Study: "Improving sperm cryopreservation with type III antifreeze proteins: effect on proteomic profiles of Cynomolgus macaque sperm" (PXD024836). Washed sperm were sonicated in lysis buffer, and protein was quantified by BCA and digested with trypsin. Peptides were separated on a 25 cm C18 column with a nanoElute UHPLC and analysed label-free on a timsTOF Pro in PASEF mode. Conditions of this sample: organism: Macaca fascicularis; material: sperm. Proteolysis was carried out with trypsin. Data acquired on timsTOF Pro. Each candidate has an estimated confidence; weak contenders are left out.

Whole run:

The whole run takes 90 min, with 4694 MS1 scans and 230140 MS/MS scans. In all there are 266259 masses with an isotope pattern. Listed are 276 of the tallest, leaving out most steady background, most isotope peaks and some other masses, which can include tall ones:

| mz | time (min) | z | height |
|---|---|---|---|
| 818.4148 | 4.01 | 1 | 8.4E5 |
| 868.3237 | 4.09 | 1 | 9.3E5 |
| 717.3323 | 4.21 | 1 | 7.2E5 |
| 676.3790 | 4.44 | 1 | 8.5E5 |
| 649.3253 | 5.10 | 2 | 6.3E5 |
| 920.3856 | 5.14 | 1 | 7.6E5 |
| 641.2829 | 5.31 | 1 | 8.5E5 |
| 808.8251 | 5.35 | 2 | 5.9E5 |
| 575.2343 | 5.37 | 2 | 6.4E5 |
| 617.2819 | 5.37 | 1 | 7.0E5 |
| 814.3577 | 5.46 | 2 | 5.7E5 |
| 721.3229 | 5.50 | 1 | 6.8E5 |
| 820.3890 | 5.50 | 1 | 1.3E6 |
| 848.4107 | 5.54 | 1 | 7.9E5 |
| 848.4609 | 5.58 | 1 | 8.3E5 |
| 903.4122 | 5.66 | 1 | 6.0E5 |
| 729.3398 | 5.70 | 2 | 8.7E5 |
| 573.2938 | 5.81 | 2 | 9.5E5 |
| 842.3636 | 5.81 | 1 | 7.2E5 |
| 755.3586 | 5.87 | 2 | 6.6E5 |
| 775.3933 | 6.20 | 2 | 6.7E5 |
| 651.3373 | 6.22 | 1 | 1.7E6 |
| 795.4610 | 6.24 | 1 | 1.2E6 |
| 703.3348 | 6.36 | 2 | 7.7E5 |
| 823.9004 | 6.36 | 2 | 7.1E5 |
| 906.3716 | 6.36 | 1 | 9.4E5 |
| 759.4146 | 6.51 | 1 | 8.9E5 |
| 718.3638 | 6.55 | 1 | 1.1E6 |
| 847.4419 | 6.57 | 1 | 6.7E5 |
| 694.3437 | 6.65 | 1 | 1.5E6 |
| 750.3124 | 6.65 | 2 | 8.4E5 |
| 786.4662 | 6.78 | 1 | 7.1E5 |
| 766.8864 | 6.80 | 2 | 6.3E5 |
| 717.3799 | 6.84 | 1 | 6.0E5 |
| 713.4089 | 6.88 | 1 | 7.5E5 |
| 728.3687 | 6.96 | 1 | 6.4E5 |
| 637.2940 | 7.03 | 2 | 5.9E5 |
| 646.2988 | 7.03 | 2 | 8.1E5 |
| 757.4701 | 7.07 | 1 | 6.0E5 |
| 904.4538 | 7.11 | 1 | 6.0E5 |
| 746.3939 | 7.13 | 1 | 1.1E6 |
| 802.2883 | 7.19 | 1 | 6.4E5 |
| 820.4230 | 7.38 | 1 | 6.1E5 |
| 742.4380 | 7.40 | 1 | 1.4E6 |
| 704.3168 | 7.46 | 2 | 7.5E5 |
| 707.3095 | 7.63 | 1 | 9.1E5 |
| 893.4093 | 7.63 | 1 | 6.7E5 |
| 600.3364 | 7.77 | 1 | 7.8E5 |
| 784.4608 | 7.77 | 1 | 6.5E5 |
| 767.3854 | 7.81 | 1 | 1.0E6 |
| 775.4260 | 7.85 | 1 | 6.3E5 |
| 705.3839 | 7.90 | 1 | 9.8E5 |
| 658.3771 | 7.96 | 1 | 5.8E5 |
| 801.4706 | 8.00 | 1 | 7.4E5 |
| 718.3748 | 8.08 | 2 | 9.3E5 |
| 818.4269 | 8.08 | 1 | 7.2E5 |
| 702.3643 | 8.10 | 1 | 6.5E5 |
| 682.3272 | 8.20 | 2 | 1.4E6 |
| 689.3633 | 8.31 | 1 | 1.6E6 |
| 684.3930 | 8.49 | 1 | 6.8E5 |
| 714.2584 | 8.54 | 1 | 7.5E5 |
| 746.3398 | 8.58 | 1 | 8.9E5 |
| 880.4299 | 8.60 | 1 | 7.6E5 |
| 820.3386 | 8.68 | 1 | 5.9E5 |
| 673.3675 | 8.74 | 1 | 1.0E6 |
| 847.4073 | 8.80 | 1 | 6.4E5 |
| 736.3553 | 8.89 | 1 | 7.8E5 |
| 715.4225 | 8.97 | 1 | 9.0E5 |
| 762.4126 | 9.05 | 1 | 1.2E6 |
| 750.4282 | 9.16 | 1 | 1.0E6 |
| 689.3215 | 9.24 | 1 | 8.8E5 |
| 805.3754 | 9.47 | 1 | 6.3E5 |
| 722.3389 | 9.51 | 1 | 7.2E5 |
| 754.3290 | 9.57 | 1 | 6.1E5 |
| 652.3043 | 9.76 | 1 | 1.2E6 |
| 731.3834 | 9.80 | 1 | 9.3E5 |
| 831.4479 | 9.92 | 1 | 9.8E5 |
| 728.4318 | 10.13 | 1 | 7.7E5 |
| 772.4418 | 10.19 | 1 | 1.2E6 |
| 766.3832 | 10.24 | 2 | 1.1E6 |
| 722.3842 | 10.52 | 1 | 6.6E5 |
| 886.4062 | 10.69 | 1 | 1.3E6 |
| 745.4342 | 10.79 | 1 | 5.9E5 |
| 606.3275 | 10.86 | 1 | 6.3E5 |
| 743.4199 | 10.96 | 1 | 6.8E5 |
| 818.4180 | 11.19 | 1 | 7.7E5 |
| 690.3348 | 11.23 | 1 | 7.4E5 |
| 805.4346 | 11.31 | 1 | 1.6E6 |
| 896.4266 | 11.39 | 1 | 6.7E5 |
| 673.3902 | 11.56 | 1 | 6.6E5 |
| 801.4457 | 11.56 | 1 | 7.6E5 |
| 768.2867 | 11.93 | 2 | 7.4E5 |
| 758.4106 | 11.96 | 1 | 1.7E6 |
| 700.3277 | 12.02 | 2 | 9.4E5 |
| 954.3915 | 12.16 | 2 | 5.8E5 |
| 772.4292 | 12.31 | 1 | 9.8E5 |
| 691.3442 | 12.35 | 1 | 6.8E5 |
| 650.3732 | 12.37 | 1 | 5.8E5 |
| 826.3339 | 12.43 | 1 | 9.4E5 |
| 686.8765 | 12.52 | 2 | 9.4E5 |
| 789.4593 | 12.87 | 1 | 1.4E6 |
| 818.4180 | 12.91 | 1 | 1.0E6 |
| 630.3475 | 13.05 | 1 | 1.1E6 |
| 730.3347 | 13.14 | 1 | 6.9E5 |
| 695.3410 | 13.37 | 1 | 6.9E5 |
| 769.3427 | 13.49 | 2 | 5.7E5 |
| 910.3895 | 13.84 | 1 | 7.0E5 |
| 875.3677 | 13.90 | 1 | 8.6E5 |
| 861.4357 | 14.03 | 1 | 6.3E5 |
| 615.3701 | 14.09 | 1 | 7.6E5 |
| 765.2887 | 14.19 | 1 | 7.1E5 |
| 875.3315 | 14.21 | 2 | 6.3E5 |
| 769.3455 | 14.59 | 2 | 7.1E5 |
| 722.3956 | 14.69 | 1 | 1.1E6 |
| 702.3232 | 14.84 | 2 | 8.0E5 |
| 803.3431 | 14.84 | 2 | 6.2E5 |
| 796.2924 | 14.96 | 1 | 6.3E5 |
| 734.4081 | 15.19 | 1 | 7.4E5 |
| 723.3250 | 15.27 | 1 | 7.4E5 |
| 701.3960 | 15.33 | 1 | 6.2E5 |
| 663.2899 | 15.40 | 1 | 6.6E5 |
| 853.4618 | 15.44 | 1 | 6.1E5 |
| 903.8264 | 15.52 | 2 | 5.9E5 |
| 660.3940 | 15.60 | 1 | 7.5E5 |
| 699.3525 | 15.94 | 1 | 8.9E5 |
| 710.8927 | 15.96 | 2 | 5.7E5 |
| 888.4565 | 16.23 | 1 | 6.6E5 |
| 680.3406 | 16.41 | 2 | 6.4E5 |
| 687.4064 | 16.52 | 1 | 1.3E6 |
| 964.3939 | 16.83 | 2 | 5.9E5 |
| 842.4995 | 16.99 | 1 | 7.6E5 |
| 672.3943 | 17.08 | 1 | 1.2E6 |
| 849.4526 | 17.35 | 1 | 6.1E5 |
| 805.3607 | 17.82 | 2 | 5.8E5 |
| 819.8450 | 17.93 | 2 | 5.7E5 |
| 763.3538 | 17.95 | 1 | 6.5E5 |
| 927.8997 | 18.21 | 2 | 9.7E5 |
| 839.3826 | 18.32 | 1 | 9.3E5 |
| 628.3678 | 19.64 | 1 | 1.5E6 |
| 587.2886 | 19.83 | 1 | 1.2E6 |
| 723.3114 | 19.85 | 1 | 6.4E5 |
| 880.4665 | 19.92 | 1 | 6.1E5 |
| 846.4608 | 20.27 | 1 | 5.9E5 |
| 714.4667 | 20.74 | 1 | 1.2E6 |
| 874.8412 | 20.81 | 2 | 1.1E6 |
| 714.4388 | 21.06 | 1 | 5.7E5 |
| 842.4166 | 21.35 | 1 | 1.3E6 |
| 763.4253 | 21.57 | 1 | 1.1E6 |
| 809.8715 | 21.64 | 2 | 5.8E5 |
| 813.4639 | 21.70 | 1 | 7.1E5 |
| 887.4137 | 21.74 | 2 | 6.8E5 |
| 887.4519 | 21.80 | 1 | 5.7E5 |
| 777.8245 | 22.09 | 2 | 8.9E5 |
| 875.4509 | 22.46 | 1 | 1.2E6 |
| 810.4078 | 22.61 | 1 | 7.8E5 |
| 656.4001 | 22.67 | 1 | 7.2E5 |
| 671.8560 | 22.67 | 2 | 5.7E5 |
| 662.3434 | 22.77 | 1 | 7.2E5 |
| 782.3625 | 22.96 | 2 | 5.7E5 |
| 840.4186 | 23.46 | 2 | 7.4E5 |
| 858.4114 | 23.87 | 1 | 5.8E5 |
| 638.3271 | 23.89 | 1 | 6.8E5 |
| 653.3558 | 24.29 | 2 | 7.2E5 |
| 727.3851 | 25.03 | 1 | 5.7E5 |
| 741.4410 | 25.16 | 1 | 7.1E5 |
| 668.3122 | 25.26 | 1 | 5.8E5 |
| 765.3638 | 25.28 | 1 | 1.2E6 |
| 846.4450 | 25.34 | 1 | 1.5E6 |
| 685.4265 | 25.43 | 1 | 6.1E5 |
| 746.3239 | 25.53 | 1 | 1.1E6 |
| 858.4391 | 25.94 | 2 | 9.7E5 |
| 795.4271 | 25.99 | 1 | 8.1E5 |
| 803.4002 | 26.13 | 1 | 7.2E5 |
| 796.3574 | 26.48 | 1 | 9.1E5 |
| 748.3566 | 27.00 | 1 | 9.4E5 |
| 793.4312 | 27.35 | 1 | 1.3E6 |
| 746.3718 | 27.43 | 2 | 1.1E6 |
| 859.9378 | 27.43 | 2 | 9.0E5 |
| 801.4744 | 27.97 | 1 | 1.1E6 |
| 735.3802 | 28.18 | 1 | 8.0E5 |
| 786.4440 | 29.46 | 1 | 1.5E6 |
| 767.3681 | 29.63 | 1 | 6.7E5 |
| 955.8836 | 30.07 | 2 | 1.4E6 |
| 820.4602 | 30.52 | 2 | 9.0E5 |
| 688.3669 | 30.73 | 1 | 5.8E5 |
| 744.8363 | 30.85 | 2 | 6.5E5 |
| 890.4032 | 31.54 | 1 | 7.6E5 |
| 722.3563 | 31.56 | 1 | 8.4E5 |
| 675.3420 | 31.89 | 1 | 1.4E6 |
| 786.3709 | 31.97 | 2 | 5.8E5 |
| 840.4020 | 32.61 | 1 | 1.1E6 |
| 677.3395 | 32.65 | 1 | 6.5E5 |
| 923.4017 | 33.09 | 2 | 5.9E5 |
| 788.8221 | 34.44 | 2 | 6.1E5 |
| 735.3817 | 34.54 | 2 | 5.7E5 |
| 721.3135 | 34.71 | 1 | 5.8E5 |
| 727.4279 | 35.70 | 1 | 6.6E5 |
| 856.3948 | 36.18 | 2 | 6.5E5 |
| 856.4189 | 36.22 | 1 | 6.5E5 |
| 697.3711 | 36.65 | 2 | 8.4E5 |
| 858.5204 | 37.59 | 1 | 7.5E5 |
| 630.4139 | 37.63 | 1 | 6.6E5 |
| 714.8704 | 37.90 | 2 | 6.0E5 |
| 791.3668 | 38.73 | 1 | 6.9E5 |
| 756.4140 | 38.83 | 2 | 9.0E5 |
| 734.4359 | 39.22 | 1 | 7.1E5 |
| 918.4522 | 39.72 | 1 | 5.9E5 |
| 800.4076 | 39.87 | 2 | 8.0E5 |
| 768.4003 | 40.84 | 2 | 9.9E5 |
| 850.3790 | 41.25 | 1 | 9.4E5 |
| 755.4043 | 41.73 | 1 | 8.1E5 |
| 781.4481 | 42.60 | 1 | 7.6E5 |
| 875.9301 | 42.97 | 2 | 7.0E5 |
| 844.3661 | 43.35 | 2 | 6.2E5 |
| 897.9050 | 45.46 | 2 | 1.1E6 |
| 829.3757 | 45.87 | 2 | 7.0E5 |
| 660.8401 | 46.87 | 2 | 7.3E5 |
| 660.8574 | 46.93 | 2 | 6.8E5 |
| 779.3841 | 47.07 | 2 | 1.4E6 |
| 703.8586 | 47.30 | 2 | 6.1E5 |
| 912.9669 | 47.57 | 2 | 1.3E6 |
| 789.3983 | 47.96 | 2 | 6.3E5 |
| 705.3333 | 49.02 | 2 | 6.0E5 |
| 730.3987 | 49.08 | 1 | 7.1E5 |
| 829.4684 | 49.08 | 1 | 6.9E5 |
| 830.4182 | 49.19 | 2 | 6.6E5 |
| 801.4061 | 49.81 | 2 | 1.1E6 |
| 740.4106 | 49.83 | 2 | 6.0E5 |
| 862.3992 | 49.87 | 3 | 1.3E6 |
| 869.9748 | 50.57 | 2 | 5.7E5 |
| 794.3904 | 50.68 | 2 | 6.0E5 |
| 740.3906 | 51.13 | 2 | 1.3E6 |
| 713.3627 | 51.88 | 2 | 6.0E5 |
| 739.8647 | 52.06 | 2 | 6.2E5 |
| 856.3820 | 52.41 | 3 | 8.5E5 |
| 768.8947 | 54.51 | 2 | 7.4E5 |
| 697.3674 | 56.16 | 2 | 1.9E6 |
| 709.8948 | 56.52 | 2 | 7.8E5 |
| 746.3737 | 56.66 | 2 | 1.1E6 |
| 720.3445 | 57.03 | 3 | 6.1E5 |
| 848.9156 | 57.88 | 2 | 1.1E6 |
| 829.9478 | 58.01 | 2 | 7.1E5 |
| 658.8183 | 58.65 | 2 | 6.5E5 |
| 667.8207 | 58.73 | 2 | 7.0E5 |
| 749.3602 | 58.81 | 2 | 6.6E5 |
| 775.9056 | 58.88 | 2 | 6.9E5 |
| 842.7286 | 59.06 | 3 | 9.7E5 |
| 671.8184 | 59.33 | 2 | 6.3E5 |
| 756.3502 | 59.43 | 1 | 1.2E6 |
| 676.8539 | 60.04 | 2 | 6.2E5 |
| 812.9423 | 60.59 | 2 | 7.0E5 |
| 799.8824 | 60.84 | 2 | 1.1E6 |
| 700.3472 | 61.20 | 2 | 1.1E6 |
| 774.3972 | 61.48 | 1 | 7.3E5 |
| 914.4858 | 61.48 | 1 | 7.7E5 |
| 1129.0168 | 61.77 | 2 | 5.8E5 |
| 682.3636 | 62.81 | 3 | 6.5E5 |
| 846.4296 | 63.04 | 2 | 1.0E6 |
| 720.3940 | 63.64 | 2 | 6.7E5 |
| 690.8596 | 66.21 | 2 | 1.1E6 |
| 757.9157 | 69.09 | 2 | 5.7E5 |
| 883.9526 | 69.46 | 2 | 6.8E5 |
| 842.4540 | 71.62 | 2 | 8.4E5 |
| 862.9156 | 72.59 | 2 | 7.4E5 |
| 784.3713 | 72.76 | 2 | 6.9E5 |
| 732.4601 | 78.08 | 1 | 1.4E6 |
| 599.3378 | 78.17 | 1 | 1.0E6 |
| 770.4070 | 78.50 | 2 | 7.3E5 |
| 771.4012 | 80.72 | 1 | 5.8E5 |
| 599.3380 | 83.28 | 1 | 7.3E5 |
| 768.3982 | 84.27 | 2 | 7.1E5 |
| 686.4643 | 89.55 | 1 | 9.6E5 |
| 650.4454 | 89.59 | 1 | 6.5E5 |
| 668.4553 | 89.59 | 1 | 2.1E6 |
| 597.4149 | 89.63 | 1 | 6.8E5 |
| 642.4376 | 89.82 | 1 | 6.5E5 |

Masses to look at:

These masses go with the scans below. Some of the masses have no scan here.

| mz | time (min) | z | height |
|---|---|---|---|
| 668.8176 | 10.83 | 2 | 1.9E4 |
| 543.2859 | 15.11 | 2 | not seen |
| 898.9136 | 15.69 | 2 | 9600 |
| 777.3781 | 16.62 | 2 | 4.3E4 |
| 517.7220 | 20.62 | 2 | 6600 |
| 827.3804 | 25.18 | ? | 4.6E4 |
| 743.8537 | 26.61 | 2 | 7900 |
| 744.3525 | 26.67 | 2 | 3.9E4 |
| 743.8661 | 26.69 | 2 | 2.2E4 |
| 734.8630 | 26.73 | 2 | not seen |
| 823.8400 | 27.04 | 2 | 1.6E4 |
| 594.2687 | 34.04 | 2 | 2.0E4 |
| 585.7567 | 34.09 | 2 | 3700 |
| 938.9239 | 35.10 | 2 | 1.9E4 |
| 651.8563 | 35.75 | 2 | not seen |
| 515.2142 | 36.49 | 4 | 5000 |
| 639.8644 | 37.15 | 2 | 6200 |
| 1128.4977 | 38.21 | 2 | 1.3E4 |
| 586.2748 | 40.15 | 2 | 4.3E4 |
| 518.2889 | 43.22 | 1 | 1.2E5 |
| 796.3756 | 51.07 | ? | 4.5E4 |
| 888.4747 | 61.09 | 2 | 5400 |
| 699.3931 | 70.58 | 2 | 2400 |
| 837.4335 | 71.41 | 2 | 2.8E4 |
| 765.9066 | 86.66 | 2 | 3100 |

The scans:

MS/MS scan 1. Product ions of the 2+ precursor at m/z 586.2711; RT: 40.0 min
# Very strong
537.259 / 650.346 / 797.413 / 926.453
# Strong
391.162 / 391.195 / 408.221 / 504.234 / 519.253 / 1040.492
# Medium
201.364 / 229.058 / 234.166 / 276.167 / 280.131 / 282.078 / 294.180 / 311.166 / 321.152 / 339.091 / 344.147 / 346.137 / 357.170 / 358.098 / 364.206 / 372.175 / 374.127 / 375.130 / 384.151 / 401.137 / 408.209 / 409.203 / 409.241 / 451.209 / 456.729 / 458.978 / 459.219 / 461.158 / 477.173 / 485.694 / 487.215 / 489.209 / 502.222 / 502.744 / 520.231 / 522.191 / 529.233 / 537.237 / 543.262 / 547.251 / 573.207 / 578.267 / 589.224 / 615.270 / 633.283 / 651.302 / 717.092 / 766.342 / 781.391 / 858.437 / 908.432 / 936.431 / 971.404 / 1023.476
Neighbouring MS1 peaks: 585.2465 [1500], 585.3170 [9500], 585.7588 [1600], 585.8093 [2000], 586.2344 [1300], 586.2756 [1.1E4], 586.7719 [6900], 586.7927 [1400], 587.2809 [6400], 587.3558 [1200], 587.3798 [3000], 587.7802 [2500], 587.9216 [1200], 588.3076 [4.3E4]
Fragment assignments:
- y2 +FK, 294.180
- y3 +N, 408.221
- y4 +E, 537.259
- y5 +L, 650.346
- y6 +F, 797.413
- y7 +E, 926.453
- y8 +N, 1040.492
- b3 +MNE, 375.130
- y2-H2O, 276.167
- y3-NH3, 391.195
- y4-H2O, 519.253
- y4-NH3, 520.231
- y8-NH3, 1023.476
Proposed peptide: MNEFLENFK (secure)

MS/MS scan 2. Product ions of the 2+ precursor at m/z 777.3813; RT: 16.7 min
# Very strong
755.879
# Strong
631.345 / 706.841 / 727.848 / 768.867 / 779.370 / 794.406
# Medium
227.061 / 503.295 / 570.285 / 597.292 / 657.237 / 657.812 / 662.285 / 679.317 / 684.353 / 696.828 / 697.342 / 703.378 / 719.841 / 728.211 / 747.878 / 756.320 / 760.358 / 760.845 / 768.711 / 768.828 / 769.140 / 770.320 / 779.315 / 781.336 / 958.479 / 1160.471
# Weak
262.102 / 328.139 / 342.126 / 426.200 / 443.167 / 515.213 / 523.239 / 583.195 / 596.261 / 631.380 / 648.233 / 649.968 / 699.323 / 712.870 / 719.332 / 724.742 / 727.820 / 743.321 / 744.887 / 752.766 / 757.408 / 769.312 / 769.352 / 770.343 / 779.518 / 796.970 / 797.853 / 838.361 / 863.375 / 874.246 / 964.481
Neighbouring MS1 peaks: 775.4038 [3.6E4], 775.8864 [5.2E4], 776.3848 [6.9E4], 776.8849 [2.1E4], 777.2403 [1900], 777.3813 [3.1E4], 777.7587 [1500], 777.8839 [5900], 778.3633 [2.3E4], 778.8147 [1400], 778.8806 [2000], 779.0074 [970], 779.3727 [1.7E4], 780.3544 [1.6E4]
Fragment assignments:
- y4, 503.295
- y6 +GA, 631.345
- y7 +Y, 794.406
- y11(2+), 679.317
- y12(2+) +P, 727.848
- b4, 426.200
- b5 +K(+43.01), 597.292
- b6 +Y, 760.358
- y12-NH3(2+), 719.332
- b6-NH3, 743.321
- p-NH3(2+), 768.867
- y12-NH3(2+) isotope, 719.841
Proposed peptide: VPNDK(+43.01)YYGAQTVR (probable)

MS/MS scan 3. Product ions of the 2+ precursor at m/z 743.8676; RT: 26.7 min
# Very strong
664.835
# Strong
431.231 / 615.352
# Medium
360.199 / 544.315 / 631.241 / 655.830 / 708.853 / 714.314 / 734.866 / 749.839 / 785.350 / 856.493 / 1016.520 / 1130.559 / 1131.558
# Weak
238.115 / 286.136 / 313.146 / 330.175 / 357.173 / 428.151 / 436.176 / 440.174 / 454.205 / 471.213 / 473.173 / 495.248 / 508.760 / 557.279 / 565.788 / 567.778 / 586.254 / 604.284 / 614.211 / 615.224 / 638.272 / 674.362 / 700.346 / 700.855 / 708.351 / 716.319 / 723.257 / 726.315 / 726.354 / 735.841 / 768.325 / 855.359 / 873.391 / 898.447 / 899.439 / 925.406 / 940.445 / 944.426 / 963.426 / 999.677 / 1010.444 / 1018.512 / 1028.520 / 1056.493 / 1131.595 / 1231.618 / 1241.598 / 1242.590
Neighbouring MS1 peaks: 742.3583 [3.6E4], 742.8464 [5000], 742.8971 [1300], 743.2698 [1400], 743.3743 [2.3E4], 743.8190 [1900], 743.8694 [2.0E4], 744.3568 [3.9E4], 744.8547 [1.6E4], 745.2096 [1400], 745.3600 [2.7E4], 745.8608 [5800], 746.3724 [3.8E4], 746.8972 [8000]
Fragment assignments:
- y3 +ANR, 360.199
- y4 +A, 431.231
- y5 +I, 544.315
- y6 +A, 615.352
- y8 +IQ, 856.493
- y9 +C(+57.02), 1016.520
- y9(2+), 508.760
- y10 +N, 1130.559
- y10(2+), 565.788
- y11 +T, 1231.618
- y12(2+) +P, 664.835
- y13(2+) +S, 708.351
- b4, 357.173
- b5 +N, 471.213
- b6 +C(+57.02), 631.241
- b10, 1056.493
- y10-NH3(2+), 557.279
- y12-H2O(2+), 655.830
- b3-H2O, 238.115
- b6-NH3, 614.211
- b7-H2O, 726.315
- b8-NH3, 855.359
- b9-H2O, 925.406
- p-H2O(2+), 734.866
- int. SPT, 286.136
- int. PTN, 313.146
- int. PTNC(+57.02), 473.173
- int. PTNC(+57.02)IQ, 714.314
- y10 isotope, 1131.558
Proposed peptide: ASPTNC(+57.02)IQAIAANR (secure)

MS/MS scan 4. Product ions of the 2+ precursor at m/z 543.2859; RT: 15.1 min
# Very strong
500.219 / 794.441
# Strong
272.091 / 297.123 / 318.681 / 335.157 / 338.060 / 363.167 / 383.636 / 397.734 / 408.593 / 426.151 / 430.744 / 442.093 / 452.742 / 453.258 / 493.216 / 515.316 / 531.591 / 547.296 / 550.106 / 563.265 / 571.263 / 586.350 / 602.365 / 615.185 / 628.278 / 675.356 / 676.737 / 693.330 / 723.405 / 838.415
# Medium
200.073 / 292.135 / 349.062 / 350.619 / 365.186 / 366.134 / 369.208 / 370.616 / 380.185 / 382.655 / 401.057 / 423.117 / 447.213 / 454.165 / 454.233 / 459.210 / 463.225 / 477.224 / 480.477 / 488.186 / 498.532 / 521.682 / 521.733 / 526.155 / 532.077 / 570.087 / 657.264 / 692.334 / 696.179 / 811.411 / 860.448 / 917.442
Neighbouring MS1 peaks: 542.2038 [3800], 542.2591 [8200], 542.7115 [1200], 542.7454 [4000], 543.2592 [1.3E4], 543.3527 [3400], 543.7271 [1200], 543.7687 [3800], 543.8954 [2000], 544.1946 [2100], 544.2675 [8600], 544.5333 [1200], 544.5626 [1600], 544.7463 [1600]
Fragment assignments:
- y5, 515.316
- y6 +A, 586.350
- y7 +H, 723.405
- y8 +A, 794.441
- y8(2+), 397.734
- b2 +YQ, 292.135
- b3 +A, 363.167
- b4 +H, 500.219
- b5 +A, 571.263
- b6 +G, 628.278
- b8 +PI, 838.415
- y9-H2O(2+), 452.742
- int. GPIT, 369.208
Proposed peptide: YQAHAGPITK (secure)

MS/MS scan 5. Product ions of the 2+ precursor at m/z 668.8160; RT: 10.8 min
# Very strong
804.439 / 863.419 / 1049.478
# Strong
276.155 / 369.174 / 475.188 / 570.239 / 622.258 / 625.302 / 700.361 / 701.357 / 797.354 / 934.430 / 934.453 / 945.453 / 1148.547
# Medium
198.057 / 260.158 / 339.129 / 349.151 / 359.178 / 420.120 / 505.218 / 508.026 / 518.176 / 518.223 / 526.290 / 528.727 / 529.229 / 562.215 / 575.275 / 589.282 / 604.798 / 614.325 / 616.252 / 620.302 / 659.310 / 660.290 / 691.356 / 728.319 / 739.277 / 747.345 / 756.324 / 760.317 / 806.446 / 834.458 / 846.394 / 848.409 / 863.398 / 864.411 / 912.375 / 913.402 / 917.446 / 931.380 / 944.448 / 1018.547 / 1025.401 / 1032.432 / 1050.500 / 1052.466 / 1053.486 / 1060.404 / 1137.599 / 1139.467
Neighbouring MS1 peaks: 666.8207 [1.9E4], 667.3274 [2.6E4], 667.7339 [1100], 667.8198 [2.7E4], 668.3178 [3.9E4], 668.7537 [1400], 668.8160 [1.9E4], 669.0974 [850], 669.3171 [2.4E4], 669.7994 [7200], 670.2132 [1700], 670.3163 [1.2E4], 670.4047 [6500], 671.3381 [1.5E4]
Fragment assignments:
- y2 +KE, 276.155
- y4 +HL, 526.290
- y6 +SS, 700.361
- y7 +Y, 863.419
- y8 +A, 934.453
- y9 +D, 1049.478
- y10 +V, 1148.547
- y11(2+) +T, 625.302
- y7-NH3, 846.394
- a3, 260.158
- int. YSSH, 475.188
Proposed peptide: STVDAYSSHLKE (secure)

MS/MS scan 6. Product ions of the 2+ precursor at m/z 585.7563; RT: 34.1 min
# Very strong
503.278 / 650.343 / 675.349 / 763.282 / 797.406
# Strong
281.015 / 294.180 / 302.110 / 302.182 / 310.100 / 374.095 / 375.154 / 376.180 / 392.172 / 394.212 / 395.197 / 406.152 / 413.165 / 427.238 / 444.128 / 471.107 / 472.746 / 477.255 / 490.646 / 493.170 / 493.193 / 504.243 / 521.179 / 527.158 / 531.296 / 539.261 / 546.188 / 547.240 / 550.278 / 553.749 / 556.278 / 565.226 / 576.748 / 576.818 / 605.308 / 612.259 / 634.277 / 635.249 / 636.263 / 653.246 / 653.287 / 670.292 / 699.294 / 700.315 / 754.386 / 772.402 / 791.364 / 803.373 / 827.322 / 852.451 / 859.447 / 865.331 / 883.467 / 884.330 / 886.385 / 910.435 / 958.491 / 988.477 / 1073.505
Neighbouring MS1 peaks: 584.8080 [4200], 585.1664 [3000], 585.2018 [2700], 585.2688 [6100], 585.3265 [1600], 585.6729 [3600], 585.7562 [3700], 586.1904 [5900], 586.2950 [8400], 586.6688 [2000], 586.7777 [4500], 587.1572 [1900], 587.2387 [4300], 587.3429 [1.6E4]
Fragment assignments: none made
Proposed peptide: no peptide assigned

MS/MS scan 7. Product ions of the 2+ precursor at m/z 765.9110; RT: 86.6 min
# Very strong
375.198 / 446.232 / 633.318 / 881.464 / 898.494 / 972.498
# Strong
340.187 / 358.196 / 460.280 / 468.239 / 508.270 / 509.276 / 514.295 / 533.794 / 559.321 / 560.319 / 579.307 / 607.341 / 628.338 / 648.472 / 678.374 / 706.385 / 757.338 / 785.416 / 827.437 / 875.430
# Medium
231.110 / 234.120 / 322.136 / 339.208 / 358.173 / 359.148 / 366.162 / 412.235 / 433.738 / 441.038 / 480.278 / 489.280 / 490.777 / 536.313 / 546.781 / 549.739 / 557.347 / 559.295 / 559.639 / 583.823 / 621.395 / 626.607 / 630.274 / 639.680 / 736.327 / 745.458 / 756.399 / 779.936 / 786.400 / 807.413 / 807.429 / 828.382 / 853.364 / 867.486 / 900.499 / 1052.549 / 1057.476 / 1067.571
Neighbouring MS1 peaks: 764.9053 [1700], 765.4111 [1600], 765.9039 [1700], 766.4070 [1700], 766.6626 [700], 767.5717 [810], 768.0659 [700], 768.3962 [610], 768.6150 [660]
Fragment assignments:
- y3 +AEF, 366.162
- y6 +PAV, 633.318
- y8 +EL, 875.430
- y9 +P, 972.498
- b3 +LNF, 375.198
- b5 +LA, 559.321
- b7 +PE, 785.416
- b8 +L, 898.494
- b3-NH3, 358.173
- b8-NH3, 881.464
- int. NFLA, 446.232
- int. PAVAE, 468.239
- int. PELPA, 508.270
- int. PELPAV, 607.341
Proposed peptide: LNFLAPELPAVAEF (uncertain)

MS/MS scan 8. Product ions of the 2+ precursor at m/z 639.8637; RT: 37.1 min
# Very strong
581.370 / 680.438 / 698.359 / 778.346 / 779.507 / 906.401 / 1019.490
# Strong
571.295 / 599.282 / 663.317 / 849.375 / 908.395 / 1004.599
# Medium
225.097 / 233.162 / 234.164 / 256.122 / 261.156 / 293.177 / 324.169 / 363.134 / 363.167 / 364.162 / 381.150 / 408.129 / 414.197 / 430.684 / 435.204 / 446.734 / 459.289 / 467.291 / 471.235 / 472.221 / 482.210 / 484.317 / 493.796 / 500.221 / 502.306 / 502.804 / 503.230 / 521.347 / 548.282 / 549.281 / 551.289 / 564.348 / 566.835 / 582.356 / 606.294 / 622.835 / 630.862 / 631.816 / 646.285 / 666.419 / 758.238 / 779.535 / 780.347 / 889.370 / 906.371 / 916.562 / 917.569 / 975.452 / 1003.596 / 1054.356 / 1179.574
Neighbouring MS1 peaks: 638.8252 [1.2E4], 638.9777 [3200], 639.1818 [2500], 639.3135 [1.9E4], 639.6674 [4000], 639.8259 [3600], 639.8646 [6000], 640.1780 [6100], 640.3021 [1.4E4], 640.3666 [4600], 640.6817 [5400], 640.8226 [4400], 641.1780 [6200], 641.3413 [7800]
Fragment assignments:
- y4, 484.317
- y5 +P, 581.370
- y6 +V, 680.438
- y7 +V, 779.507
- y8 +H, 916.562
- y9 +S, 1003.596
- y9(2+), 502.306
- b3 +FQS, 363.167
- b4 +H, 500.221
- b5 +V, 599.282
- b6 +V, 698.359
- b8(2+) +PP, 446.734
- y4-NH3, 467.291
- y5-NH3, 564.348
- y9-NH3(2+), 493.796
- b4-H2O, 482.210
- a5, 571.295
- p-H2O(2+), 630.862
Proposed peptide: FQSHVVPPVLR (secure)

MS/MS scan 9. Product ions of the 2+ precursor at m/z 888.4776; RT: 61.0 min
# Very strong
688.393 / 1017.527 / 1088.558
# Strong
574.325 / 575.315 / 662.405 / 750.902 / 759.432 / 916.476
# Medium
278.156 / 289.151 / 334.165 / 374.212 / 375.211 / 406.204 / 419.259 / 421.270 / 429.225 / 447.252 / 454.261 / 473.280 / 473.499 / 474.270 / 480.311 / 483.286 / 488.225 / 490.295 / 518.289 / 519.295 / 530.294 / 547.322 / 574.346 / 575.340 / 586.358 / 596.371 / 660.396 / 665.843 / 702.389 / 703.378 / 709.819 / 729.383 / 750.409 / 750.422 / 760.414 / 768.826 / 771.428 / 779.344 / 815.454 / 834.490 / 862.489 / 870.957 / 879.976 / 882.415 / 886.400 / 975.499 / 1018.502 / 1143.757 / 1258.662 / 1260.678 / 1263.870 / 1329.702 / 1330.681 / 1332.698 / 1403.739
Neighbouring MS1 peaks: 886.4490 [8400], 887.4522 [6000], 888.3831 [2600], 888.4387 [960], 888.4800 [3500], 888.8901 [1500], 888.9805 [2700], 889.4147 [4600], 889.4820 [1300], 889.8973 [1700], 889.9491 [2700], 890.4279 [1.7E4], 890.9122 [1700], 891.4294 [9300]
Fragment assignments:
- y3 +AQR, 374.212
- y4 +V, 473.280
- y5 +T, 574.325
- y6 +Q, 702.389
- y8 +DV, 916.476
- y9 +T, 1017.527
- y10 +A, 1088.558
- y12 +GL, 1258.662
- y13 +A, 1329.702
- y15(2+) +GL, 750.409
- b4, 447.252
- b5 +A, 518.289
- b6 +G, 575.315
- b7 +L, 688.393
- b8 +A, 759.432
- b10 +TD, 975.499
- a4, 419.259
- a5, 490.295
- a6, 547.322
- p-NH3(2+), 879.976
Proposed peptide: YIGLAGLATDVQTVAQR (secure)

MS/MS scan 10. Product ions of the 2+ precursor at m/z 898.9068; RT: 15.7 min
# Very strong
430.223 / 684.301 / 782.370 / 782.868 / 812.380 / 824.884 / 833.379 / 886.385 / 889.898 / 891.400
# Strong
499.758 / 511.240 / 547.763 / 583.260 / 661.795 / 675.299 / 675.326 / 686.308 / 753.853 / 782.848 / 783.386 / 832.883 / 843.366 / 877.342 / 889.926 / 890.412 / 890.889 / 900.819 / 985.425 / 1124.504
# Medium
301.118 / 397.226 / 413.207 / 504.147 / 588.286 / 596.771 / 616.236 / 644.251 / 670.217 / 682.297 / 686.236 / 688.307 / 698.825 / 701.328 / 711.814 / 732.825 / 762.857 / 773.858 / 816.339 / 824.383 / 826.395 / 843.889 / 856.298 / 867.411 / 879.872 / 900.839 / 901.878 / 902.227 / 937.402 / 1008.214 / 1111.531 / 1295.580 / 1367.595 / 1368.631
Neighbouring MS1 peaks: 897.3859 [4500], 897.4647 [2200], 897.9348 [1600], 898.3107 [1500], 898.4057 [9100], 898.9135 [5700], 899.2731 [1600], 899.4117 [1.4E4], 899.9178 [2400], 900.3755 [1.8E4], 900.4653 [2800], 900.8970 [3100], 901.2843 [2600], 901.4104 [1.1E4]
Fragment assignments:
- y4, 430.223
- y6 +GT, 588.286
- y7 +S, 675.326
- y8 +H, 812.380
- y11 +EAV, 1111.531
- b5, 686.308
- b7 +EA, 886.385
- b8 +V, 985.425
- b12, 1367.595
- b12(2+), 684.301
- b13(2+) +P, 732.825
- b14(2+) +V, 782.370
- b15(2+) +T, 832.883
- y4-NH3, 413.207
- y11-NH3(2+), 547.763
- y14-NH3(2+), 753.853
- y15-H2O(2+), 833.379
- b10-NH3(2+), 596.771
- b12-H2O(2+), 675.299
- b14-NH3(2+), 773.858
- b15-NH3(2+), 824.383
- p-H2O(2+), 889.926
- p-NH3(2+), 890.412
- b14(2+) isotope, 782.868
Proposed peptide: LC(+57.02)QHFEAVHSGTPVTN (secure)

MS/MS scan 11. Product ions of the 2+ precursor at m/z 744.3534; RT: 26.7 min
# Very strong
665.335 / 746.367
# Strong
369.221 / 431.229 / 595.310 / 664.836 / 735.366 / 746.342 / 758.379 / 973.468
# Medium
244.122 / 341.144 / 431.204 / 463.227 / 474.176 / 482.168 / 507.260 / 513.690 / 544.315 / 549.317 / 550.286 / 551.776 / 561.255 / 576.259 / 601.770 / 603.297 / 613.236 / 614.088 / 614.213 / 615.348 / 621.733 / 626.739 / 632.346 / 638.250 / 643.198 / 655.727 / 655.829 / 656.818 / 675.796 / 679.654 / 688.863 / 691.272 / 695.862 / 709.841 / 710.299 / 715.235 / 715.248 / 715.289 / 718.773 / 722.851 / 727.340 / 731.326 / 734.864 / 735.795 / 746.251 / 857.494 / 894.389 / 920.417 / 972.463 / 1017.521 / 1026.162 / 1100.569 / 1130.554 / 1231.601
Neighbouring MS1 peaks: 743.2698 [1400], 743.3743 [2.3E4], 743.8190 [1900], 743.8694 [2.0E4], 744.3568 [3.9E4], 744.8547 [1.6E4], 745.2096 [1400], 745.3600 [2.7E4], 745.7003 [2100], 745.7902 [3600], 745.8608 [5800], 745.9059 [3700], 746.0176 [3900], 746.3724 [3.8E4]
Against scan 3, the neutral mass is about 0.97 Da heavier. Shared peaks include scan 3's y4, y5 and y6. Shifted by that mass, divided by the ion's charge: scan 3's y12(2+) to 665.335.
Fragment assignments:
- y4, 431.229
- y5 +I, 544.315
- y6 +A, 615.348
- y8 +IQ(+0.98), 857.494
- y9 +C(+57.02), 1017.521
- y12(2+) +PTN, 665.335
- y12-NH3(2+), 656.818
- b6-H2O, 613.236
- b6-NH3, 614.213
- p-H2O(2+), 735.366
Proposed peptide: ASPTNC(+57.02)IQ(+0.98)AIAANR (favoured)

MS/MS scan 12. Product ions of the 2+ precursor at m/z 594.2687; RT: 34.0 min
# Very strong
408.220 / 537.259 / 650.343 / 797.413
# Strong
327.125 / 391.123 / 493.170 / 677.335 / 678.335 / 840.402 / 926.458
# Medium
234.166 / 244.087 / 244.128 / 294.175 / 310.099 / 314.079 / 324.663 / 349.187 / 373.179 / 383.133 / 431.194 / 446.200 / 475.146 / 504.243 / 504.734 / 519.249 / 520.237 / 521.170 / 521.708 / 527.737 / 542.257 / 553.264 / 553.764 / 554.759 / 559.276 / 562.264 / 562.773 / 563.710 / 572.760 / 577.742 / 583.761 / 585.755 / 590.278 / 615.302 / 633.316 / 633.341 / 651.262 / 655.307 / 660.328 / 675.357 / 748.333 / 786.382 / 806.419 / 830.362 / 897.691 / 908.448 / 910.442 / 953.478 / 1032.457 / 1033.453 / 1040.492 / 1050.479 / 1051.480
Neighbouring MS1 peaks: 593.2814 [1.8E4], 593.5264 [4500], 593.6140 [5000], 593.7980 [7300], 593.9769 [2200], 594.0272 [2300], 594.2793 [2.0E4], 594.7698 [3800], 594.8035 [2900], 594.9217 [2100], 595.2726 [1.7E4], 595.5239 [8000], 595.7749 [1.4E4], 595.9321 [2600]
Relative to scan 1, the neutral mass is about 16.00 Da heavier. Shared peaks include that scan's y2, y3, y4, y5, y6, y7 and y8. Shifted by that mass: that scan's b3 to 391.123.
Fragment assignments:
- y2 +FK, 294.175
- y3 +N, 408.220
- y4 +E, 537.259
- y5 +L, 650.343
- y6 +F, 797.413
- y7 +E, 926.458
- y8 +N, 1040.492
- b3 +M(+15.99)NE, 391.123
- y4-H2O, 519.249
- y4-NH3, 520.237
- y5-NH3, 633.316
- y7-H2O, 908.448
- b3-CH4SO, 327.125
- b4-NH3, 521.170
- b7-CH4SO, 830.362
- p-CH4SO(2+), 562.264
- p-NH3(2+), 585.755
Proposed peptide: M(+15.99)NEFLENFK (secure)

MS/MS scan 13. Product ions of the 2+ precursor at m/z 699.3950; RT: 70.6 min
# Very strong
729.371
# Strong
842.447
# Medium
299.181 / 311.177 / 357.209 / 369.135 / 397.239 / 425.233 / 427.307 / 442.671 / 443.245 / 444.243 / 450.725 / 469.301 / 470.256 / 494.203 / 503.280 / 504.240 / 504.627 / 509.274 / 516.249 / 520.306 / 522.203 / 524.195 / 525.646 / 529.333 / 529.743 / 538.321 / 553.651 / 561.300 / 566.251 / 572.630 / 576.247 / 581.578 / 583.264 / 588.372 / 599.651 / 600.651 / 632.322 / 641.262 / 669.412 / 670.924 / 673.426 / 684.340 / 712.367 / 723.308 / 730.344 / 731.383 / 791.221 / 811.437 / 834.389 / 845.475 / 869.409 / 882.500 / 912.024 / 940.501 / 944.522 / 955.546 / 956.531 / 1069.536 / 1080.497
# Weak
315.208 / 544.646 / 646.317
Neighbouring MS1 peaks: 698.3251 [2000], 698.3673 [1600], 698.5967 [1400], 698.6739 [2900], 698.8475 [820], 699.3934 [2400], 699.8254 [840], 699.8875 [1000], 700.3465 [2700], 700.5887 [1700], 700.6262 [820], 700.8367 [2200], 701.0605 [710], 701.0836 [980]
Fragment assignments:
- y4, 503.280
- y5 +E, 632.322
- y6 +P, 729.371
- y7 +I, 842.447
- y8 +L, 955.546
- b4, 443.245
- b6 +LI, 669.412
- b4-H2O, 425.233
- b5-H2O, 538.321
- int. LLEL, 469.301
- int. PELNE, 583.264
Proposed peptide: SLLELIPELNEK (probable)

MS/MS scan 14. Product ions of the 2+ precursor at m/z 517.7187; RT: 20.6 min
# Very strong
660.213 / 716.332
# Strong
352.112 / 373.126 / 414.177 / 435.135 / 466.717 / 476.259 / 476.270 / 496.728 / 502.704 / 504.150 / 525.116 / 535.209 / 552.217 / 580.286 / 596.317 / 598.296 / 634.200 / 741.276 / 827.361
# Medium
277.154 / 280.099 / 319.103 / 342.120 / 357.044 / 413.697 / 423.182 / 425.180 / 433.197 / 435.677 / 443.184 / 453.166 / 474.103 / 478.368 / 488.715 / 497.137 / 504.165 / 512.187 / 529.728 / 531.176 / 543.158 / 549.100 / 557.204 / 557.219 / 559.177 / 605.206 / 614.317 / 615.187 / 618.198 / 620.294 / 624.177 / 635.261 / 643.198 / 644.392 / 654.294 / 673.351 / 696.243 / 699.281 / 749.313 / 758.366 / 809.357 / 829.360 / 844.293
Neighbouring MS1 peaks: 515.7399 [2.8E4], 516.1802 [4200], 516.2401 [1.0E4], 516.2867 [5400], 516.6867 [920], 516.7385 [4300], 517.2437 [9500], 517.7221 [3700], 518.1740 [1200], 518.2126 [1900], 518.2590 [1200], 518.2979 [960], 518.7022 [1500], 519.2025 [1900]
Fragment assignments: none made
Proposed peptide: unknown

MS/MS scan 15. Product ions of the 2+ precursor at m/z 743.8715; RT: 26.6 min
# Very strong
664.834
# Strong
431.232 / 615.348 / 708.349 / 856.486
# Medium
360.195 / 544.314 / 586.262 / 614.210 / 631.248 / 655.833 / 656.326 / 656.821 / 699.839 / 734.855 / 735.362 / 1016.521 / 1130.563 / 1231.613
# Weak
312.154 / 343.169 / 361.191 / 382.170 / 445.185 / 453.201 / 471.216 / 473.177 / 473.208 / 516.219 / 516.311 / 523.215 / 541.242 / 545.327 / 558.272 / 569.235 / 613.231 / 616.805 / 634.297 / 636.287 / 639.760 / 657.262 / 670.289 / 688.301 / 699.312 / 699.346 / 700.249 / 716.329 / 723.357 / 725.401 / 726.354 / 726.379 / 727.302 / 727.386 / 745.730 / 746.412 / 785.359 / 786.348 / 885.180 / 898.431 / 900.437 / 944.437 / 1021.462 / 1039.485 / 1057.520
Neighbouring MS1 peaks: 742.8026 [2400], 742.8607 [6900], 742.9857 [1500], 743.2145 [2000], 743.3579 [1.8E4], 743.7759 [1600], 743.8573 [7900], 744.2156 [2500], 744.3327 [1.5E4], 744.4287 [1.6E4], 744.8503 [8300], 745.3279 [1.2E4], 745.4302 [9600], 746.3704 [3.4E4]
The same precursor as scan 3 and at about the same time. Shared peaks include scan 3's y5, y6, y8, y9, y10, y11, y12(2+) and y13(2+).
Fragment assignments:
- y3 +ANR, 360.195
- y4 +A, 431.232
- y5 +I, 544.314
- y6 +A, 615.348
- y8 +IQ, 856.486
- y9 +C(+57.02), 1016.521
- y10 +N, 1130.563
- y11 +T, 1231.613
- y12(2+) +P, 664.834
- y13(2+) +S, 708.349
- b5, 471.216
- b6 +C(+57.02), 631.248
- y3-NH3, 343.169
- y7-NH3, 726.379
- y12-H2O(2+), 655.833
- y12-NH3(2+), 656.326
- y13-H2O(2+), 699.346
- y13-NH3(2+), 699.839
- b5-H2O, 453.201
- b6-H2O, 613.231
- b7-NH3, 727.302
- b10-NH3, 1039.485
- p-H2O(2+), 734.855
- p-NH3(2+), 735.362
- int. PTNC(+57.02), 473.177
- int. NC(+57.02)IQ, 516.219
- int. PTNC(+57.02)I, 586.262
Proposed peptide: ASPTNC(+57.02)IQAIAANR (secure)

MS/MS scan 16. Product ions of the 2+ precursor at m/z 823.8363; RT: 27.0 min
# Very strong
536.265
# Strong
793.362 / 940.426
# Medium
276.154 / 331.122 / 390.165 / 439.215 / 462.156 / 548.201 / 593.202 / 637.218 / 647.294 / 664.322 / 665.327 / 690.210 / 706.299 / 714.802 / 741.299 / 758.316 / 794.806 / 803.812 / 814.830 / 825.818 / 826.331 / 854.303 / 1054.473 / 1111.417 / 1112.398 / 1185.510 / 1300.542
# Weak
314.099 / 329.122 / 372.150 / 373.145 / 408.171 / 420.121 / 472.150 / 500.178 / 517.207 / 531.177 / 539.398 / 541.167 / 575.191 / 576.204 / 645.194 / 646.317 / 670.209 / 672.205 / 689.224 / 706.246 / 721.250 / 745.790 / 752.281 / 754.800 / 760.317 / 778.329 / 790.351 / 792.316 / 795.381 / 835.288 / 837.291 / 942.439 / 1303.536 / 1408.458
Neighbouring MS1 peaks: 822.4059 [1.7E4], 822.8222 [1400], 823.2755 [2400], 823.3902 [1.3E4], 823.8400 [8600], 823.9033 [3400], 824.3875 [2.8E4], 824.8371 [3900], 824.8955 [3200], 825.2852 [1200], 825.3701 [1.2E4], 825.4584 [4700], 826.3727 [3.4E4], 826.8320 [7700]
Fragment assignments:
- y2 +EK, 276.154
- y3 +Y, 439.215
- y4 +P, 536.265
- y5 +Q, 664.322
- y6 +E, 793.362
- y7 +F, 940.426
- y8 +N, 1054.473
- y9 +M, 1185.510
- y10 +D, 1300.542
- y11(2+) +Q, 714.802
- y12(2+) +S, 758.316
- b4, 462.156
- b5 +M, 593.202
- b7 +NF, 854.303
- b9 +EQ, 1111.417
- y5-H2O, 646.317
- y5-NH3, 647.294
- y11-NH3(2+), 706.299
- b3-H2O, 329.122
- b5-H2O, 575.191
- b6-H2O, 689.224
- b6-NH3, 690.210
- b7-NH3, 837.291
- p-H2O(2+), 814.830
- int. SQD, 331.122
Proposed peptide: MSQDMNFEQPYEK (secure)

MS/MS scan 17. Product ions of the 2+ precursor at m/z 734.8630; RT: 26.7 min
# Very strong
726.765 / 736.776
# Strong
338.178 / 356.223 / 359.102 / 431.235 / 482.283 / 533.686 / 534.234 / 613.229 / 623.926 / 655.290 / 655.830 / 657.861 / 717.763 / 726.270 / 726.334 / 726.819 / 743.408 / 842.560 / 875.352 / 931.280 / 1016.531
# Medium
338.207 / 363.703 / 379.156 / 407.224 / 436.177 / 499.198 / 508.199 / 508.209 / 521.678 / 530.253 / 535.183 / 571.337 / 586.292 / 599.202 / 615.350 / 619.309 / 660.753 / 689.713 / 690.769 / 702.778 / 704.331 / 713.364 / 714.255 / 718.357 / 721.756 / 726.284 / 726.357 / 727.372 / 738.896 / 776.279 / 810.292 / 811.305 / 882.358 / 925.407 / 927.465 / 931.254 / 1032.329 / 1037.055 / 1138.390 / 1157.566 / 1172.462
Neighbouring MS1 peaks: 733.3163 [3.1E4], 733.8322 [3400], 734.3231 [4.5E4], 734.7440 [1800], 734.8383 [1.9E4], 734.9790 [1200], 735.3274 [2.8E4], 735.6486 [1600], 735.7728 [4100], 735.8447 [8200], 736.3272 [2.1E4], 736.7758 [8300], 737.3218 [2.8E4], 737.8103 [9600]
Fragment assignments:
- y4, 431.235
- y6 +AI, 615.350
- y7 +Q, 743.408
- y9 +C(+57.02)I, 1016.531
- y12(2+) +PT(-18.01)N, 655.830
- b6, 613.229
- b7 +I, 726.334
- b9 +QA, 925.407
- y7-NH3(2+), 363.703
- b5-NH3, 436.177
- p-NH3(2+), 726.357
Proposed peptide: ASPT(-18.01)NC(+57.02)IQAIAANR (outside chance)

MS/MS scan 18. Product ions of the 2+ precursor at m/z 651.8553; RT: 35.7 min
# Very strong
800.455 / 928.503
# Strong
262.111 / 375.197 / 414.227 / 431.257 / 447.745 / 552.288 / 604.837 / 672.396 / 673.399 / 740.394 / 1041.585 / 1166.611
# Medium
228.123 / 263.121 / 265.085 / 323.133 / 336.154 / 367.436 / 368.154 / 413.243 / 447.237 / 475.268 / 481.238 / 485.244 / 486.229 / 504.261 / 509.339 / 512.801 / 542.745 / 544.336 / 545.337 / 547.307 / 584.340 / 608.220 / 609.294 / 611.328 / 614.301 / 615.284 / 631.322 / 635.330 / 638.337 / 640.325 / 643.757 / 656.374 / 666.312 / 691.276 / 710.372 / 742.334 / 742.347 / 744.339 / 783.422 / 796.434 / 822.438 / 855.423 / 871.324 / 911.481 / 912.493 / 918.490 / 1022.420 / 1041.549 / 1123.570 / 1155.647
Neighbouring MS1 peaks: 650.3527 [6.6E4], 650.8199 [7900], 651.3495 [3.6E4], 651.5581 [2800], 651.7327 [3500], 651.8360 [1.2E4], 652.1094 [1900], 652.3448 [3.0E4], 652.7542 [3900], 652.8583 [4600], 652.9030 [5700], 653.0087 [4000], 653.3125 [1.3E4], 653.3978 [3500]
Fragment assignments:
- y4, 431.257
- y5 +L, 544.336
- y6 +Q, 672.396
- y7 +Q, 800.455
- y8 +Q, 928.503
- y9 +L, 1041.585
- y10 +N, 1155.647
- b2 +FN, 262.111
- b3 +L, 375.197
- b5 +QQ, 631.322
- y4-H2O, 413.243
- y4-NH3, 414.227
- y7-NH3, 783.422
- y8-NH3, 911.481
- y9-NH3(2+), 512.801
- b4-H2O, 485.244
- b4-NH3, 486.229
- b5-NH3, 614.301
- b6-NH3, 742.347
- b7-NH3, 855.423
Proposed peptide: FNLQQQLQGVK (secure)

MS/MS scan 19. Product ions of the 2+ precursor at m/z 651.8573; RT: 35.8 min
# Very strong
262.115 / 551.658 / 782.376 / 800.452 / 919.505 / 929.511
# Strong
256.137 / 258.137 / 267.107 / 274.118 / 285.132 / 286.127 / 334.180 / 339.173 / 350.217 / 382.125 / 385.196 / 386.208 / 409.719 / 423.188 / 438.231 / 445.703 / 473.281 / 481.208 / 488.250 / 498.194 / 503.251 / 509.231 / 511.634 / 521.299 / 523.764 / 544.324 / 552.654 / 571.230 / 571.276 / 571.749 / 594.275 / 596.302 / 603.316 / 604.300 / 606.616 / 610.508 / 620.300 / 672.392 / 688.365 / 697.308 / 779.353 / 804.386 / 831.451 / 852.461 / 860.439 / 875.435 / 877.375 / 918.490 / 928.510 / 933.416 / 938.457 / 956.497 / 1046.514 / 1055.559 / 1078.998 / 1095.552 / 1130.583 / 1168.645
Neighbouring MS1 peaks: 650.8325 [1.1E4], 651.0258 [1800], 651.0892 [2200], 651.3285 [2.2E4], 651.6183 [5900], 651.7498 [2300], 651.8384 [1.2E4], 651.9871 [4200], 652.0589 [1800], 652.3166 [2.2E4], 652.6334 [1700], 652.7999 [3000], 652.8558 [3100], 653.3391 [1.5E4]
The same precursor as scan 18 and at about the same time. Recurring here: that scan's b2, y6, y7 and y8.
Fragment assignments:
- y6, 672.392
- y7 +Q, 800.452
- y8 +Q, 928.510
- y9(2+) +L, 521.299
- b2 +FN, 262.115
- b4 +LQ, 503.251
Proposed peptide: FNLQQQLQGVK (probable)

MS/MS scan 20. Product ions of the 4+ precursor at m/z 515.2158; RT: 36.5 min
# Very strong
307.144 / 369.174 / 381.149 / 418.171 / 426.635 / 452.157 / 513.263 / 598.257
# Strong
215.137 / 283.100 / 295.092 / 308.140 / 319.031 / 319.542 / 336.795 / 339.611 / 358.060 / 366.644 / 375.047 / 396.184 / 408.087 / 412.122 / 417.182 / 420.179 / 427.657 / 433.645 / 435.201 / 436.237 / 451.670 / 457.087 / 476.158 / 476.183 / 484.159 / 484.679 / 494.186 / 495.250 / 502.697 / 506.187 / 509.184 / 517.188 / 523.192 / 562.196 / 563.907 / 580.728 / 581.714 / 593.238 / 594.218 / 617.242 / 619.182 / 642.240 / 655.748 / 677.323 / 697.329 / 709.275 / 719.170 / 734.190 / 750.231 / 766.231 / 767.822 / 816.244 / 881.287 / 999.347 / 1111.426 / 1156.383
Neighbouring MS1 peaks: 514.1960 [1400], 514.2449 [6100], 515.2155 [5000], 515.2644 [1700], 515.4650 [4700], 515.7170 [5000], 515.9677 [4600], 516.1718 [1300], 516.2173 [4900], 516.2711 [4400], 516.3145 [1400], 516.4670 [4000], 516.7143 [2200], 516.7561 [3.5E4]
Fragment assignments: none made
Proposed peptide: not identified

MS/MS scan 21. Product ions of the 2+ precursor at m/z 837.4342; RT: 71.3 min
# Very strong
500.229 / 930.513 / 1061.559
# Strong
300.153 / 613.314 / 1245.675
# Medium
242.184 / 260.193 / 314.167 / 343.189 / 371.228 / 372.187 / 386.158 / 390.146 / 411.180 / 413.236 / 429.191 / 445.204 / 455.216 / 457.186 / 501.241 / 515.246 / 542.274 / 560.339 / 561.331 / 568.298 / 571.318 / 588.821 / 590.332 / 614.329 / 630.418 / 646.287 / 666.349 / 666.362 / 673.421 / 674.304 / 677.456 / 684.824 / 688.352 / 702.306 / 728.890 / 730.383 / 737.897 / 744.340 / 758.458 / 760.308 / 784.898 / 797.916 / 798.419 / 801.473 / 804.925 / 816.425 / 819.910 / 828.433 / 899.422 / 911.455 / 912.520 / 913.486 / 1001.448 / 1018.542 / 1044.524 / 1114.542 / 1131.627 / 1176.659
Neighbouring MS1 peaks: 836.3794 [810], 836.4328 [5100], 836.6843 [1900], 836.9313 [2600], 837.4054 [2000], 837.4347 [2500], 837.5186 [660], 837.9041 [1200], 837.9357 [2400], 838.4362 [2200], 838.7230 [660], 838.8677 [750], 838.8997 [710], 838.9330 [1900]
Fragment assignments:
- y2 +LK, 260.193
- y4 +K(+43.01)E, 560.339
- y5 +L, 673.421
- y6 +Q, 801.473
- y7 +E, 930.513
- y8 +M, 1061.559
- y10 +AI, 1245.675
- b3 +AEV, 300.153
- b4 +E, 429.191
- b5 +A, 500.229
- b6 +I, 613.314
- b7 +M, 744.340
- b9 +EQ, 1001.448
- b10 +L, 1114.542
- y2-H2O, 242.184
- y3-H2O, 371.228
- y7-H2O, 912.520
- y7-NH3, 913.486
- y8-NH3, 1044.524
- y10-H2O(2+), 614.329
- y12-NH3(2+), 728.890
- b4-H2O, 411.180
- p-H2O(2+), 828.433
- int. EAI, 314.167
- int. VEAI, 413.236
- int. EAIM, 445.204
Proposed peptide: AEVEAIMEQLK(+43.01)ELK (probable)

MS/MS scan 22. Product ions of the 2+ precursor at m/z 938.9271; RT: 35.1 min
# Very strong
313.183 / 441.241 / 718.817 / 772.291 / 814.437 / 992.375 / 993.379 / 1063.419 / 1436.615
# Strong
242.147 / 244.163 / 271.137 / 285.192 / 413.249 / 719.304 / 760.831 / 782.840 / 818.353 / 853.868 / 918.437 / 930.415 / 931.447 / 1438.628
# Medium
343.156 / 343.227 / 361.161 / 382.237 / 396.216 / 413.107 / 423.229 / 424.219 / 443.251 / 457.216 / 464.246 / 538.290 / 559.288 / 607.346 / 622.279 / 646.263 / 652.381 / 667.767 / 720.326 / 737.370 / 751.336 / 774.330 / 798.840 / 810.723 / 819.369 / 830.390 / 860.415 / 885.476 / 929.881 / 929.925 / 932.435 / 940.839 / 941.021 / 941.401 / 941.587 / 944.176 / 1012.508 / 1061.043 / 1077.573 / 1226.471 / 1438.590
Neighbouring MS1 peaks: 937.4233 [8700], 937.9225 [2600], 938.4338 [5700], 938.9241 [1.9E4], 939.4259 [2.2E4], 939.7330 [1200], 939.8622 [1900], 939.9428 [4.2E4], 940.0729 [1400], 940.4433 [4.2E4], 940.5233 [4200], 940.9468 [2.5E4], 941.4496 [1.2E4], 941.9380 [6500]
Fragment assignments:
- y3 +ENV, 361.161
- y6 +C(+57.02)NH, 772.291
- y8 +GY, 992.375
- y9 +A, 1063.419
- y10 +Y, 1226.471
- y12 +PL, 1436.615
- y12(2+), 718.817
- y13(2+) +Q, 782.840
- y14(2+) +A, 818.353
- y15(2+) +A, 853.868
- b3 +GIA, 242.147
- b4 +A, 313.183
- b5 +Q, 441.241
- b6 +P, 538.290
- b8 +LY, 814.437
- b9 +A, 885.476
- y3-H2O, 343.156
- y13-NH3(2+), 774.330
- b5-H2O, 423.229
- b5-NH3, 424.219
- a5, 413.249
- p-H2O(2+), 929.925
- p-NH3(2+), 930.415
- int. AAQ, 271.137
Proposed peptide: GIAAQPLYAGYC(+57.02)NHENV (secure)

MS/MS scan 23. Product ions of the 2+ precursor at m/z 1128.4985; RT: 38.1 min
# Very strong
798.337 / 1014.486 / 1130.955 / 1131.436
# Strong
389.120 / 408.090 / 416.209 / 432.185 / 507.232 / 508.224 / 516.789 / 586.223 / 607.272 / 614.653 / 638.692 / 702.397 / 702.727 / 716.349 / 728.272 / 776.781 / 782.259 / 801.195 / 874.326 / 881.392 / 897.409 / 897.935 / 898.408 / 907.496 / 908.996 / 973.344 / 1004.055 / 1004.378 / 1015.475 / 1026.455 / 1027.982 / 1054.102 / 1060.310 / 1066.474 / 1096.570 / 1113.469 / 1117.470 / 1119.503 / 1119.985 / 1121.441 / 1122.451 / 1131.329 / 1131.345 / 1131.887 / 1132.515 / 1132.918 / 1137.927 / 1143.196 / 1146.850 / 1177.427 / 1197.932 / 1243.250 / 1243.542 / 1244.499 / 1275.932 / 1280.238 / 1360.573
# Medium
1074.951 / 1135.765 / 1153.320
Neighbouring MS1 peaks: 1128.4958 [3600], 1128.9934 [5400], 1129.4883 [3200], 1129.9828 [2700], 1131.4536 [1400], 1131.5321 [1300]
Fragment assignments:
- y6, 716.349
- y9 +PNS, 1014.486
- y18(2+), 1015.475
- b7, 798.337
- b8 +V, 897.409
- b9 +E, 1026.455
- b10 +S, 1113.469
- y11-NH3(2+), 607.272
- p-H2O(2+), 1119.503
- p-NH3(2+), 1119.985
Proposed peptide: PEC(+57.02)SPLNVESEPNSPQTQDK (favoured)

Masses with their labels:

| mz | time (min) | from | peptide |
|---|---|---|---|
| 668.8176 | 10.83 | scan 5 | STVDAYSSHLKE |
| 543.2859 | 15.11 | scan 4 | YQAHAGPITK |
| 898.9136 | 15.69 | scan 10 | LC(+57.02)QHFEAVHSGTPVTN |
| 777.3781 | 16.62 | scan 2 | VPNDK(+43.01)YYGAQTVR |
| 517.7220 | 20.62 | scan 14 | no label |
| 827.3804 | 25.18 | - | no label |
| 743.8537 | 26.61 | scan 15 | ASPTNC(+57.02)IQAIAANR |
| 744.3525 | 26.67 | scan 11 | ASPTNC(+57.02)IQ(+0.98)AIAANR (uncertain) |
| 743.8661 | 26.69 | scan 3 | ASPTNC(+57.02)IQAIAANR |
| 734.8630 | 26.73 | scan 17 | ASPT(-18.01)NC(+57.02)IQAIAANR (only a guess) |
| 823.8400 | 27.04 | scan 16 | MSQDMNFEQPYEK |
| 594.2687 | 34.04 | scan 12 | M(+15.99)NEFLENFK |
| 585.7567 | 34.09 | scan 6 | no label |
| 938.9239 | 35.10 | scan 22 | GIAAQPLYAGYC(+57.02)NHENV |
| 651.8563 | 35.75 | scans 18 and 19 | FNLQQQLQGVK |
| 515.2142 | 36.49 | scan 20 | no label |
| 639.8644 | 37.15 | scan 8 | FQSHVVPPVLR |
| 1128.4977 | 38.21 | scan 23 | PEC(+57.02)SPLNVESEPNSPQTQDK (uncertain) |
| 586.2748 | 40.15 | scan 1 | MNEFLENFK |
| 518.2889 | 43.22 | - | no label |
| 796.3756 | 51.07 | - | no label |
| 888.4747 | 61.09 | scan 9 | YIGLAGLATDVQTVAQR |
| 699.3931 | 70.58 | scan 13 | SLLELIPELNEK |
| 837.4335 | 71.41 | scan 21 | AEVEAIMEQLK(+43.01)ELK |
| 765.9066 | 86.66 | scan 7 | LNFLAPELPAVAEF (uncertain) |